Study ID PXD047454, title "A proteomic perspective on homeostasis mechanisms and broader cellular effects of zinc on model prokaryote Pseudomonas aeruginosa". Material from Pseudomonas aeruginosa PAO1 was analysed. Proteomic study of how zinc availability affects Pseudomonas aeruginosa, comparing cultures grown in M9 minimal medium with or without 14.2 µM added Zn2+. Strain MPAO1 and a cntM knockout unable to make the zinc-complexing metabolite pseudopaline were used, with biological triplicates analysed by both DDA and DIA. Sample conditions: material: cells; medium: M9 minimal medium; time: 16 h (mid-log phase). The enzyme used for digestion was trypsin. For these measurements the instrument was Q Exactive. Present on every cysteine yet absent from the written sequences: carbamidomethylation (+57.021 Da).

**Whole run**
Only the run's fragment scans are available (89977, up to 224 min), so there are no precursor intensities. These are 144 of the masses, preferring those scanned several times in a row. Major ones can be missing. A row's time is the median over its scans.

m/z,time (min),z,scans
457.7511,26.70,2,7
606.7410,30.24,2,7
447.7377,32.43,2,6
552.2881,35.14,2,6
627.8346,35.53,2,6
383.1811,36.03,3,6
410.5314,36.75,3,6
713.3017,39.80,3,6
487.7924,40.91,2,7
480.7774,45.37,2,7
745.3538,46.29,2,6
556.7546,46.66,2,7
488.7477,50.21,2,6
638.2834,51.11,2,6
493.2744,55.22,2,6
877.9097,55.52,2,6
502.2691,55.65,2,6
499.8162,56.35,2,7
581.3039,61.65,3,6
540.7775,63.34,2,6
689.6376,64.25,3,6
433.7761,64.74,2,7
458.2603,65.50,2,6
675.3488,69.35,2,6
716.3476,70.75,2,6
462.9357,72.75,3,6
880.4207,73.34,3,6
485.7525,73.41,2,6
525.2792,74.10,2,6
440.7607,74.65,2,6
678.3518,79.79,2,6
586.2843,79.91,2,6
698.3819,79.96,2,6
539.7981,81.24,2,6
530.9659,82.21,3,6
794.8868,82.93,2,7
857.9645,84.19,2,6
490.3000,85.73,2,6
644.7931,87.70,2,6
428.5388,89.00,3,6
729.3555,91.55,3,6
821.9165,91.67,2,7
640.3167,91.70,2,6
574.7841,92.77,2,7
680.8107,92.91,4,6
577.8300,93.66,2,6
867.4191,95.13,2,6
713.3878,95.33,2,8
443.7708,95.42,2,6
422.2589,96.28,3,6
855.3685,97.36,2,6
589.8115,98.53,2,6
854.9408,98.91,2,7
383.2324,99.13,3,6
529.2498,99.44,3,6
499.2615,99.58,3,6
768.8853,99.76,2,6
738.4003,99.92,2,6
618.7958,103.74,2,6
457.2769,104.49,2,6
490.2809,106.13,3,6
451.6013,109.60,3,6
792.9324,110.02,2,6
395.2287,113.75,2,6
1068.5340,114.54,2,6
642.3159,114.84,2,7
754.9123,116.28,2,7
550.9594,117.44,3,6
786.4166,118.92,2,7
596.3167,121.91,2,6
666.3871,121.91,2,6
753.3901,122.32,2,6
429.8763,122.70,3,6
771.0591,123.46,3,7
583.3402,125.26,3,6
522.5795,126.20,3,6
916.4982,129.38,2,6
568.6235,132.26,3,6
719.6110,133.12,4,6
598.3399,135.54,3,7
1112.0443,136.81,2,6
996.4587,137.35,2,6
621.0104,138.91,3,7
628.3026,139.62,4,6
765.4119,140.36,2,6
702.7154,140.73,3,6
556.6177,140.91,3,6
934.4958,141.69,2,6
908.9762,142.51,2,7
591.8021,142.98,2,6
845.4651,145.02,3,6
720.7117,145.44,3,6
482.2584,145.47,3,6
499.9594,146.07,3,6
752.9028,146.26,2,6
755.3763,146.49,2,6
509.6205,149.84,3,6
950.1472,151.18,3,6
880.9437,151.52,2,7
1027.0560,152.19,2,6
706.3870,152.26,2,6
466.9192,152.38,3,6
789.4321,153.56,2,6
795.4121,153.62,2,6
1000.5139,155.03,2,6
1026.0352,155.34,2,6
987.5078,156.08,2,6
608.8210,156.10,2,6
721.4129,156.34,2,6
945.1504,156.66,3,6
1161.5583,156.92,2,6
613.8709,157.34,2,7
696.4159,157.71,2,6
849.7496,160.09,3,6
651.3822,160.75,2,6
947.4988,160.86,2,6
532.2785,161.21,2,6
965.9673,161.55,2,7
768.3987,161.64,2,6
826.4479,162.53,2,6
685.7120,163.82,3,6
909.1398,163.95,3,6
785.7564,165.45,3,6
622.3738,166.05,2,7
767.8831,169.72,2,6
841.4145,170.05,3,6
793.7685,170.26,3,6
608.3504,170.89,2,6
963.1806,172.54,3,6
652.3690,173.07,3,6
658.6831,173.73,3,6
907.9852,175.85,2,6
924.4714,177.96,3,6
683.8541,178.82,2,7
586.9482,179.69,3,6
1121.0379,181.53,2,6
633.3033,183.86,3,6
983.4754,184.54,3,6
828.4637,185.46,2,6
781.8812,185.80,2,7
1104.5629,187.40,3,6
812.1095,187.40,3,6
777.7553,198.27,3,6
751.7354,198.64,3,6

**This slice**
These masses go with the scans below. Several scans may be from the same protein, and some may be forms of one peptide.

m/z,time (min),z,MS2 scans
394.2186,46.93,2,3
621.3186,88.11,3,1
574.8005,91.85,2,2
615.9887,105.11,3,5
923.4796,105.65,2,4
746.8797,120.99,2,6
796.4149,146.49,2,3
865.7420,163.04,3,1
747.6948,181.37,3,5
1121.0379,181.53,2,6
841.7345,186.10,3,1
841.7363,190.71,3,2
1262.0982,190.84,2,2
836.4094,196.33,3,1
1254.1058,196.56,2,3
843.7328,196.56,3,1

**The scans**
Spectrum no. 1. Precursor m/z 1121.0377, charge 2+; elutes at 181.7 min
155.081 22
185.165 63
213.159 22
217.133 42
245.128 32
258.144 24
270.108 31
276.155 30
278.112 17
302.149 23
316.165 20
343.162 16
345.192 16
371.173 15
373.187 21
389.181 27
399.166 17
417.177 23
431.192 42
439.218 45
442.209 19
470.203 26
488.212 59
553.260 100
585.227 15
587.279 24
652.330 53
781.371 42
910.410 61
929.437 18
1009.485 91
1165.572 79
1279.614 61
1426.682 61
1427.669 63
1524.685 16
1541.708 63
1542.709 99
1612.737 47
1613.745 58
Assignments: 276.155 -> y2+; 439.218 -> y3+; 553.260 -> y4+; 652.330 -> y5+; 781.371 -> y6+; 910.410 -> y7+; 1009.485 -> y8+; 1165.572 -> y10+; 1279.614 -> y11+; 1426.682 -> y12+; 1541.708 -> y13+; 1612.737 -> y14+; 213.159 -> b2+; 258.144 -> y2-H2O+; 1524.685 -> y13-NH3+; 185.165 -> a2+; 155.081 -> int. GP; 217.133 -> int. PF-CO; 245.128 -> int. PF; 270.108 -> int. DGP; 278.112 -> int. NY; 302.149 -> int. GPF; 316.165 -> int. PFA; 343.162 -> int. EVN; 373.187 -> int. GPFA; 417.177 -> int. DGPF; 431.192 -> int. PFAD; 1542.709 -> y13+ M+1; 1613.745 -> y14+ M+1
Potential peptides:
1) VIDGPFADFNGVVEEVNYEK, probability 99%
Protein: Transcription termination/antitermination protein NusG (nusG, Q9HWC4)

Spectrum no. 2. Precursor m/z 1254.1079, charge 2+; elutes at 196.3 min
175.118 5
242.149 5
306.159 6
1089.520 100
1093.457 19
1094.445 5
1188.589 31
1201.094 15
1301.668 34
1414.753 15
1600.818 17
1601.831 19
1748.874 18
Assignments: 175.118 -> y1+; 306.159 -> y2+; 1089.520 -> y9+; 1188.589 -> y10+; 1301.668 -> y11+; 1414.753 -> y12+; 1600.818 -> y14+; 242.149 -> b3+; 1093.457 -> b10+; 1601.831 -> y14+ M+1
Potential peptides:
1) LAGMEEEFGEILVPTEEVVEMR, probability 90%
Protein: Transcription termination/antitermination protein NusG (nusG, Q9HWC4)

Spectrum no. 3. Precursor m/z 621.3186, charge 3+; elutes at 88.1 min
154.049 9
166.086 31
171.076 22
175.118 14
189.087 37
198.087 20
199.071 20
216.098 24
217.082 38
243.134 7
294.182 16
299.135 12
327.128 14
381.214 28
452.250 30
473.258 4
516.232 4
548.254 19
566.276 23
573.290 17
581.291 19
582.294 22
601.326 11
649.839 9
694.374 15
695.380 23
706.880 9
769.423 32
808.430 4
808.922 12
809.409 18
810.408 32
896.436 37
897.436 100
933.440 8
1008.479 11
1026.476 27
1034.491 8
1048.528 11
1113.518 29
Assignments: 175.118 -> y1+; 601.326 -> y5+; 769.423 -> y7+; 649.839 -> y13++; 808.430 -> y16++
Potential peptides:
1) VM(ox)GFIGGTADKPAPITDR, probability 90%
Protein: Transcription termination/antitermination protein NusG (nusG, Q9HWC4)
Likely co-fragmented peptide: GASESDLEASFK, charge 2, m/z 620.79; its peaks: 216.098 -> b3+; 294.182 -> y2+; 381.214 -> y3+; 452.250 -> y4+; 581.291 -> y5+; 694.374 -> y6+; 809.409 -> y7+; 896.436 -> y8+

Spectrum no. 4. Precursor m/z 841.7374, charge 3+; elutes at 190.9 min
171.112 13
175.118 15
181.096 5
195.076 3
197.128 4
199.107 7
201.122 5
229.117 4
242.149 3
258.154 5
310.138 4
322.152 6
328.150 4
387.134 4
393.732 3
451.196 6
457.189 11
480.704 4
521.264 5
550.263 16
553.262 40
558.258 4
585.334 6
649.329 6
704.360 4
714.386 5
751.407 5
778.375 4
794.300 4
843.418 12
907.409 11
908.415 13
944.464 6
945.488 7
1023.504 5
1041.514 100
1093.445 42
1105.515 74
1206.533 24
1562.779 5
Against scan 2, the neutral mass is about 15.99 Da heavier. Recurring here: scan 2's b3+, b10+ and y1+. Shifted by that mass: that scan's y2+ to 322.152, y9+ to 1105.515.
Assignments: 175.118 -> y1+; 322.152 -> y2+; 451.196 -> y3+; 550.263 -> y4+; 649.329 -> y5+; 778.375 -> y6+; 907.409 -> y7+; 1105.515 -> y9+; 553.262 -> y9++; 242.149 -> b3+; 1093.445 -> b10+; 1206.533 -> b11+; 258.154 -> y2-CH4SO+; 585.334 -> y5-CH4SO+; 843.418 -> y7-CH4SO+; 944.464 -> y8-CH4SO+; 1041.514 -> y9-CH4SO+; 521.264 -> y9-CH4SO++; 171.112 -> int. PT-CO; 181.096 -> int. PT-H2O; 197.128 -> int. VP; 199.107 -> int. PT; 201.122 -> int. EV-CO; 229.117 -> int. EV; 310.138 -> int. PTE-H2O; 328.150 -> int. PTE; 457.189 -> int. PTEE; 908.415 -> y7+ M+1
Potential peptides:
1) LAGMEEEFGEILVPTEEVVEM(ox)R, probability 99%
Protein: Transcription termination/antitermination protein NusG (nusG, Q9HWC4)

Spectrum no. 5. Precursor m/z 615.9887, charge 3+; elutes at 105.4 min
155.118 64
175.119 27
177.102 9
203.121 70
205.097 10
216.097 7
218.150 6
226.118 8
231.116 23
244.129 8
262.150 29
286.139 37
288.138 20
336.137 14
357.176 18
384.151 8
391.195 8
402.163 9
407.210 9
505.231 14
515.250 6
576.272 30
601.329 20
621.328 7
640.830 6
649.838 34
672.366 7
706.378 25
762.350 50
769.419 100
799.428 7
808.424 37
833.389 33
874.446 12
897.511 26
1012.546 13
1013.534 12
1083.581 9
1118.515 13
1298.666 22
Relative to scan 3, the neutral mass is about 15.99 Da lighter. Shared peaks include scan 3's y1+, y5+, y7+, y13++ and y16++.
Assignments: 175.119 -> y1+; 391.195 -> y3+; 601.329 -> y5+; 672.366 -> y6+; 769.419 -> y7+; 897.511 -> y8+; 1012.546 -> y9+; 1083.581 -> y10+; 621.328 -> y12++; 1298.666 -> y13+; 649.838 -> y13++; 706.378 -> y14++; 808.424 -> y16++; 231.116 -> b2+; 288.138 -> b3+; 244.129 -> y4-NH3++; 640.830 -> y13-H2O++; 203.121 -> a2+; 177.102 -> int. GF-CO; 205.097 -> int. GF; 216.097 -> int. GGT; 336.137 -> int. MGF
Potential peptides:
1) VMGFIGGTADKPAPITDR, probability 99%
Protein: Transcription termination/antitermination protein NusG (nusG, Q9HWC4)
Likely co-fragmented peptide: IGDLAWAAGDSR, charge 2, m/z 616.30; its peaks: 262.150 -> y2+; 286.139 -> b3+; 576.272 -> y6+; 762.350 -> y7+; 833.389 -> y8+; 1118.515 -> y11+

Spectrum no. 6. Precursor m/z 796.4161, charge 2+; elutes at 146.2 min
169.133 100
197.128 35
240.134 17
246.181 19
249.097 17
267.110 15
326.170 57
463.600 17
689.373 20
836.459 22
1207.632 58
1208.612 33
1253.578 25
Assignments: 246.181 -> y2+; 689.373 -> y6+; 836.459 -> y7+; 1207.632 -> y10+; 326.170 -> int. PVE
Potential peptides:
1) STPVELEFSQVEKV, probability 90%
Protein: Transcription termination/antitermination protein NusG (nusG, Q9HWC4)

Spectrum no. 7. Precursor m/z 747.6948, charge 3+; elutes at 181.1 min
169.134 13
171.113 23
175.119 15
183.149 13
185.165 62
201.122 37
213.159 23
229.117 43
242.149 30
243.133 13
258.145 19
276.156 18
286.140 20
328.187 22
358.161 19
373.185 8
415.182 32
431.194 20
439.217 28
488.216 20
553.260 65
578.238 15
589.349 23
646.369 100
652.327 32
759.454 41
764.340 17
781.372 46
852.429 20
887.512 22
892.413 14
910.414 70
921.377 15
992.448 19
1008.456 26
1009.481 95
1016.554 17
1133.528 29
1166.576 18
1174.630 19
Same neutral mass as scan 1, at another charge. Recurring here: that scan's b2+, y2+, y3+, y4+, y5+, y6+, y7+ and y8+.
Assignments: 276.156 -> y2+; 439.217 -> y3+; 553.260 -> y4+; 652.327 -> y5+; 781.372 -> y6+; 910.414 -> y7+; 1009.481 -> y8+; 213.159 -> b2+; 328.187 -> b3+; 1133.528 -> b11+; 258.145 -> y2-H2O+; 764.340 -> y6-NH3+; 892.413 -> y7-H2O+; 992.448 -> y8-NH3+; 185.165 -> a2+; 201.122 -> int. ID-CO; 229.117 -> int. ID; 286.140 -> int. IDG; 358.161 -> int. VEE; 373.185 -> int. GPFA; 431.194 -> int. PFAD
Potential peptides:
1) VIDGPFADFNGVVEEVNYEK, probability 99%
Protein: Transcription termination/antitermination protein NusG (nusG, Q9HWC4)

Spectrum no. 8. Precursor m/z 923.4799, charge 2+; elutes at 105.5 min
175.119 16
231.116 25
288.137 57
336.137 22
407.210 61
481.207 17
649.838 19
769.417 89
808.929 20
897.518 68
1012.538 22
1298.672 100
The same neutral mass as scan 5, at another charge and at about the same time. Recurring here: scan 5's b2+, b3+, y1+, y7+, y8+, y9+, y13+ and y13++.
Assignments: 175.119 -> y1+; 769.417 -> y7+; 897.518 -> y8+; 1012.538 -> y9+; 1298.672 -> y13+; 649.838 -> y13++; 231.116 -> b2+; 288.137 -> b3+; 336.137 -> int. MGF
Potential peptides:
1) VMGFIGGTADKPAPITDR, probability 90%
Protein: Transcription termination/antitermination protein NusG (nusG, Q9HWC4)

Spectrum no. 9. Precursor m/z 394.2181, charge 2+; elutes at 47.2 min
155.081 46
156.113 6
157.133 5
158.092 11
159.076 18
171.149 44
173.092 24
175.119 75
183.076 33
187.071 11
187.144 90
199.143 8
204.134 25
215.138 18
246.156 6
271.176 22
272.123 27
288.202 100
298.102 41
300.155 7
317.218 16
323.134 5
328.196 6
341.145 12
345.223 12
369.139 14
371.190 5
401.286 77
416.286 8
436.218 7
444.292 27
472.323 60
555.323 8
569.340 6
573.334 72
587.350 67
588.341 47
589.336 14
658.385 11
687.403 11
Assignments: 175.119 -> y1+; 288.202 -> y2+; 401.286 -> y3+; 472.323 -> y4+; 587.350 -> y5+; 658.385 -> y6+; 158.092 -> y1-NH3+; 271.176 -> y2-NH3+; 569.340 -> y5-H2O+; 183.076 -> b2-H2O+; 298.102 -> b3-H2O+; 369.139 -> b4-H2O+; 173.092 -> a2+; 159.076 -> int. AD-CO; 187.071 -> int. AD; 300.155 -> int. DAI; 371.190 -> int. ADAI
Potential peptides:
1) EADAILR, probability 98%
Protein: Transcription termination/antitermination protein NusG (nusG, Q9HWC4)

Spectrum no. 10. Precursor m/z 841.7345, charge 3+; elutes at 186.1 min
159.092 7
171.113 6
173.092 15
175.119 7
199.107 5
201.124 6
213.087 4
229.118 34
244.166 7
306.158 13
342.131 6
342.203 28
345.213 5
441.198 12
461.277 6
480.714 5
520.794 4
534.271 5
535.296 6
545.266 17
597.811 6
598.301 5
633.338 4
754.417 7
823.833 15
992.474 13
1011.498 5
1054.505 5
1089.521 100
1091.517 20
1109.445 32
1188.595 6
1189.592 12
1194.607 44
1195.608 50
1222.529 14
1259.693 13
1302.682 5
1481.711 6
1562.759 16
Relative to scan 2, this peptide measures about 15.98 Da heavier. Shared peaks include that scan's y1+, y2+, y9+ and y10+. Shifted by that mass: that scan's b10+ to 1109.445.
Assignments: 175.119 -> y1+; 306.158 -> y2+; 534.271 -> y4+; 633.338 -> y5+; 992.474 -> y8+; 1089.521 -> y9+; 545.266 -> y9++; 1188.595 -> y10+; 1109.445 -> b10+; 1222.529 -> b11+
Potential peptides:
1) LAGM(ox)EEEFGEILVPTEEVVEMR, probability 90%
Protein: Transcription termination/antitermination protein NusG (nusG, Q9HWC4)
Likely co-fragmented peptide: IDLFPDEVYVFTPK, charge 2, m/z 841.94; its peaks: 229.118 -> b2+; 244.166 -> y2+; 342.203 -> b3+; 345.213 -> y3+; 754.417 -> y6+; 1194.607 -> y10+

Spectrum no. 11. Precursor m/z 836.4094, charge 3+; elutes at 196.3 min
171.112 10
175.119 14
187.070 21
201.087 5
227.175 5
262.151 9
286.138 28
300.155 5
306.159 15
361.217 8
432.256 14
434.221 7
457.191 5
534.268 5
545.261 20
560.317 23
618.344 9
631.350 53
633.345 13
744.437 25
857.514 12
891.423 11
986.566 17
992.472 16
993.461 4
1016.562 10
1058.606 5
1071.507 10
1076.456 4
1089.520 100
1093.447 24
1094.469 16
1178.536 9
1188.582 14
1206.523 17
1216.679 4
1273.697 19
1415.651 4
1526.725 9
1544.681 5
The same neutral mass as scan 2, at another charge and at about the same time. Shared peaks include scan 2's b10+, y1+, y2+, y9+ and y10+.
Assignments: 175.119 -> y1+; 306.159 -> y2+; 534.268 -> y4+; 633.345 -> y5+; 891.423 -> y7+; 992.472 -> y8+; 1089.520 -> y9+; 545.261 -> y9++; 1188.582 -> y10+; 1093.447 -> b10+; 1206.523 -> b11+; 1071.507 -> y9-H2O+; 1178.536 -> a11+; 227.175 -> int. IL; 300.155 -> int. GEI; 457.191 -> int. PTEE
Potential peptides:
1) LAGMEEEFGEILVPTEEVVEMR, probability 90%
Protein: Transcription termination/antitermination protein NusG (nusG, Q9HWC4)
Likely co-fragmented peptide: DAVIGSLADIVAITEGK, charge 2, m/z 836.46; its peaks: 187.070 -> b2+; 286.138 -> b3+; 434.221 -> y4+; 618.344 -> y6+; 1016.562 -> y10+; 1216.679 -> y12+; 1273.697 -> y13+

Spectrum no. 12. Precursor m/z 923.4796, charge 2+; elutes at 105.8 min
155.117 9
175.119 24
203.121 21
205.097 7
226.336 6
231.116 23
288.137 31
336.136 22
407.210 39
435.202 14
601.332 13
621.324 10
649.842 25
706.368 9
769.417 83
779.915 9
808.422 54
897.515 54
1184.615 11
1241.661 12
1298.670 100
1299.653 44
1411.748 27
The same neutral mass as scan 5, at another charge and at about the same time. The peaks in common include that scan's y5+, y7+, y8+, y12++, y13+, y13++, y14++ and y16++.
Assignments: 175.119 -> y1+; 601.332 -> y5+; 769.417 -> y7+; 897.515 -> y8+; 1184.615 -> y11+; 1241.661 -> y12+; 621.324 -> y12++; 1298.670 -> y13+; 649.842 -> y13++; 1411.748 -> y14+; 706.368 -> y14++; 779.915 -> y15++; 808.422 -> y16++; 231.116 -> b2+; 288.137 -> b3+; 435.202 -> b4+; 203.121 -> a2+; 407.210 -> a4+; 205.097 -> int. GF; 336.136 -> int. MGF
Potential peptides:
1) VMGFIGGTADKPAPITDR, probability 99%
Protein: Transcription termination/antitermination protein NusG (nusG, Q9HWC4)

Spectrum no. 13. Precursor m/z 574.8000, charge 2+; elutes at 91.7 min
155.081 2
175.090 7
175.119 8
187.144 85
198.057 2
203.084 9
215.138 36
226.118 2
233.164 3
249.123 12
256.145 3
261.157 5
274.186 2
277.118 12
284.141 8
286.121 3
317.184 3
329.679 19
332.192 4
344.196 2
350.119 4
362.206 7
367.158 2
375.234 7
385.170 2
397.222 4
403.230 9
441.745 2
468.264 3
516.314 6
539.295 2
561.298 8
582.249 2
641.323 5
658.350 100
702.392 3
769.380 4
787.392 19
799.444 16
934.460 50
Assignments: 175.119 -> y1+; 274.186 -> y2+; 375.234 -> y3+; 561.298 -> y5+; 658.350 -> y6+; 329.679 -> y6++; 787.392 -> y7+; 934.460 -> y8+; 215.138 -> b2+; 362.206 -> b3+; 641.323 -> y6-NH3+; 769.380 -> y7-H2O+; 344.196 -> b3-H2O+; 187.144 -> a2+; 155.081 -> int. PG; 233.164 -> int. LF-CO; 249.123 -> int. FE-CO; 261.157 -> int. LF; 277.118 -> int. FE; 385.170 -> int. PGET
Potential peptides:
1) TLFEPGETVR, probability 99%
Protein: Transcription termination/antitermination protein NusG (nusG, Q9HWC4)

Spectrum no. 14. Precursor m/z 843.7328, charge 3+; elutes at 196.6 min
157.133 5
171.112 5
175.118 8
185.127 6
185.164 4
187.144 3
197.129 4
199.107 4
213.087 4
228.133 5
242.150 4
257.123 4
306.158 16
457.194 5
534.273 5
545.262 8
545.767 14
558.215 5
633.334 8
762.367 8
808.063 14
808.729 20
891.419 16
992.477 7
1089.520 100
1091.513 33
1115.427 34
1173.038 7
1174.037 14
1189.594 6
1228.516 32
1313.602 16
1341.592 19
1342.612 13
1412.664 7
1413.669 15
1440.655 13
Against scan 11, the neutral mass is about 21.97 Da heavier. Recurring here: that scan's y1+, y2+, y4+, y5+, y7+, y8+, y9+ and y9++. Shifted by that mass: that scan's b10+ to 1115.427, b11+ to 1228.516.
Assignments: 175.118 -> y1+; 306.158 -> y2+; 534.273 -> y4+; 633.334 -> y5+; 762.367 -> y6+; 891.419 -> y7+; 992.477 -> y8+; 1089.520 -> y9+; 545.262 -> y9++; 1173.038 -> y20++; 185.127 -> b2+; 242.150 -> b3+; 1115.427 -> b10+; 1228.516 -> b11+; 1341.592 -> b12+; 1440.655 -> b13+; 157.133 -> a2+; 1313.602 -> a12+; 1412.664 -> a13+; 171.112 -> int. PT-CO; 197.129 -> int. VP; 199.107 -> int. PT; 457.194 -> int. PTEE
Potential peptides:
1) LAGMEEEFGEILVPTEEVVEMR + a sodium ion in place of a proton (+21.982 Da) (site open), probability 90%
Protein: Transcription termination/antitermination protein NusG (nusG, Q9HWC4)

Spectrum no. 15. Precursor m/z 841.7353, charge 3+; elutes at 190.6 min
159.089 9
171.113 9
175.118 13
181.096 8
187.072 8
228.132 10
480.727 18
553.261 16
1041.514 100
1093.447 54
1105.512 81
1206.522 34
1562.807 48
Same precursor as scan 4 and at about the same time. Recurring here: that scan's b10+, b11+, y1+, y9+ and y9++.
Assignments: 175.118 -> y1+; 1105.512 -> y9+; 553.261 -> y9++; 1093.447 -> b10+; 1206.522 -> b11+; 1041.514 -> y9-CH4SO+; 187.072 -> int. GE
Potential peptides:
1) LAGMEEEFGEILVPTEEVVEM(ox)R, probability 60%
2) something else, probability 40%
Protein: Transcription termination/antitermination protein NusG (nusG, Q9HWC4), if the peptide is right

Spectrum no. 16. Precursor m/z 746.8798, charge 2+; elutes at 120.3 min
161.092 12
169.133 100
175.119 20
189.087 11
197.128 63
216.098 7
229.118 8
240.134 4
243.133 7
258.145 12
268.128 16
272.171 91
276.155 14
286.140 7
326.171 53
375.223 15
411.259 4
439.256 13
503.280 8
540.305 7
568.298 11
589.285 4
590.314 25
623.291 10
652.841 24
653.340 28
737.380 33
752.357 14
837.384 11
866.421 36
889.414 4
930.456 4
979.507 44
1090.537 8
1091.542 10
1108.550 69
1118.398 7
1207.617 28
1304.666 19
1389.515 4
Against scan 6, the neutral mass is about 99.07 Da lighter. Shifted by that mass: scan 6's y6+ to 590.314 (y5+ here), y7+ to 737.380 (y6+ here), y10+ to 1108.550 (y9+ here).
Assignments: 276.155 -> y2+; 375.223 -> y3+; 503.280 -> y4+; 590.314 -> y5+; 737.380 -> y6+; 866.421 -> y7+; 979.507 -> y8+; 1108.550 -> y9+; 1207.617 -> y10+; 1304.666 -> y11+; 652.841 -> y11++; 189.087 -> b2+; 286.140 -> b3+; 1090.537 -> y9-H2O+; 268.128 -> b3-H2O+; 161.092 -> a2+; 258.145 -> a3+; 169.133 -> int. PV-CO; 197.128 -> int. PV; 216.098 -> int. SQ; 229.118 -> int. VE; 243.133 -> int. EL; 326.171 -> int. PVE; 439.256 -> int. PVEL; 568.298 -> int. PVELE; 653.340 -> y11++ M+1; 1091.542 -> y9-H2O+ M+1
Potential peptides:
1) STPVELEFSQVEK, probability 99%
Protein: Transcription termination/antitermination protein NusG (nusG, Q9HWC4)

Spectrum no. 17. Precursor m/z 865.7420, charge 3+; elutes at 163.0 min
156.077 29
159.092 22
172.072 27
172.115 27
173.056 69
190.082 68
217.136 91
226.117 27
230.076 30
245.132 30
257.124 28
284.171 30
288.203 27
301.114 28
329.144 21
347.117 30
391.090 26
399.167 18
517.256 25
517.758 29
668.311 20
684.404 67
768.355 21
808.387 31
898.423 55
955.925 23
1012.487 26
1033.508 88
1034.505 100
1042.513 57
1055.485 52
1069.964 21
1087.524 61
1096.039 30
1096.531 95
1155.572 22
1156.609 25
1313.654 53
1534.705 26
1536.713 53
Assignments: none made
Potential peptides: unknown

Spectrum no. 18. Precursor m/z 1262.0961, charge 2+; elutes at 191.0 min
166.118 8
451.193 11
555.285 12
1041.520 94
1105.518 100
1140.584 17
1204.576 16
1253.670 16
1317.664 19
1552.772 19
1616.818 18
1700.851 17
Against scan 2, this peptide measures about 15.98 Da heavier. Shifted by that mass: that scan's y9+ to 1105.518, y10+ to 1204.576, y11+ to 1317.664, y14+ to 1616.818.
Assignments: 451.193 -> y3+; 1105.518 -> y9+; 1204.576 -> y10+; 1317.664 -> y11+; 1616.818 -> y14+; 1041.520 -> y9-CH4SO+; 1140.584 -> y10-CH4SO+; 1253.670 -> y11-CH4SO+
Potential peptides:
1) LAGMEEEFGEILVPTEEVVEM(ox)R, probability 60%
2) something else, probability 40%
Protein: Transcription termination/antitermination protein NusG (nusG, Q9HWC4), if the peptide is right

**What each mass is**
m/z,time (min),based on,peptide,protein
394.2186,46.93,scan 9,EADAILR,nusG
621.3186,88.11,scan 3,VM(ox)GFIGGTADKPAPITDR,nusG
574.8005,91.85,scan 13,TLFEPGETVR,nusG
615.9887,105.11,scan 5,VMGFIGGTADKPAPITDR,nusG
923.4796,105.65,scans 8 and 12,VMGFIGGTADKPAPITDR,nusG
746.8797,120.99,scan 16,STPVELEFSQVEK,nusG
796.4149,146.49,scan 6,STPVELEFSQVEKV,nusG
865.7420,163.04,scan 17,unknown,-
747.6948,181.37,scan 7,VIDGPFADFNGVVEEVNYEK,nusG
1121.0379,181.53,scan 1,VIDGPFADFNGVVEEVNYEK,nusG
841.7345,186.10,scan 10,LAGM(ox)EEEFGEILVPTEEVVEMR,nusG
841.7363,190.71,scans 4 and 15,LAGMEEEFGEILVPTEEVVEM(ox)R,nusG
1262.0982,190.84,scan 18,LAGMEEEFGEILVPTEEVVEM(ox)R (uncertain),"nusG, if the peptide is right"
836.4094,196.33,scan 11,LAGMEEEFGEILVPTEEVVEMR,nusG
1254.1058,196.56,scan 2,LAGMEEEFGEILVPTEEVVEMR,nusG
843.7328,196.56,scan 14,"LAGMEEEFGEILVPTEEVVEMR, carrying a sodium ion in place of a proton (+21.982 Da) at an undetermined site",nusG

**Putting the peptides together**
- Scans 1, 2, 3, 4, 5, 6, 7, 8, 9, 10, 11, 12, 13, 14 and 16: 7 peptides of Transcription termination/antitermination protein NusG (nusG, Q9HWC4). These scans cover residues 28-49, 85-109, 122-151 and 164-177 of its 177 residues. Scans 15 and 18 may belong here too.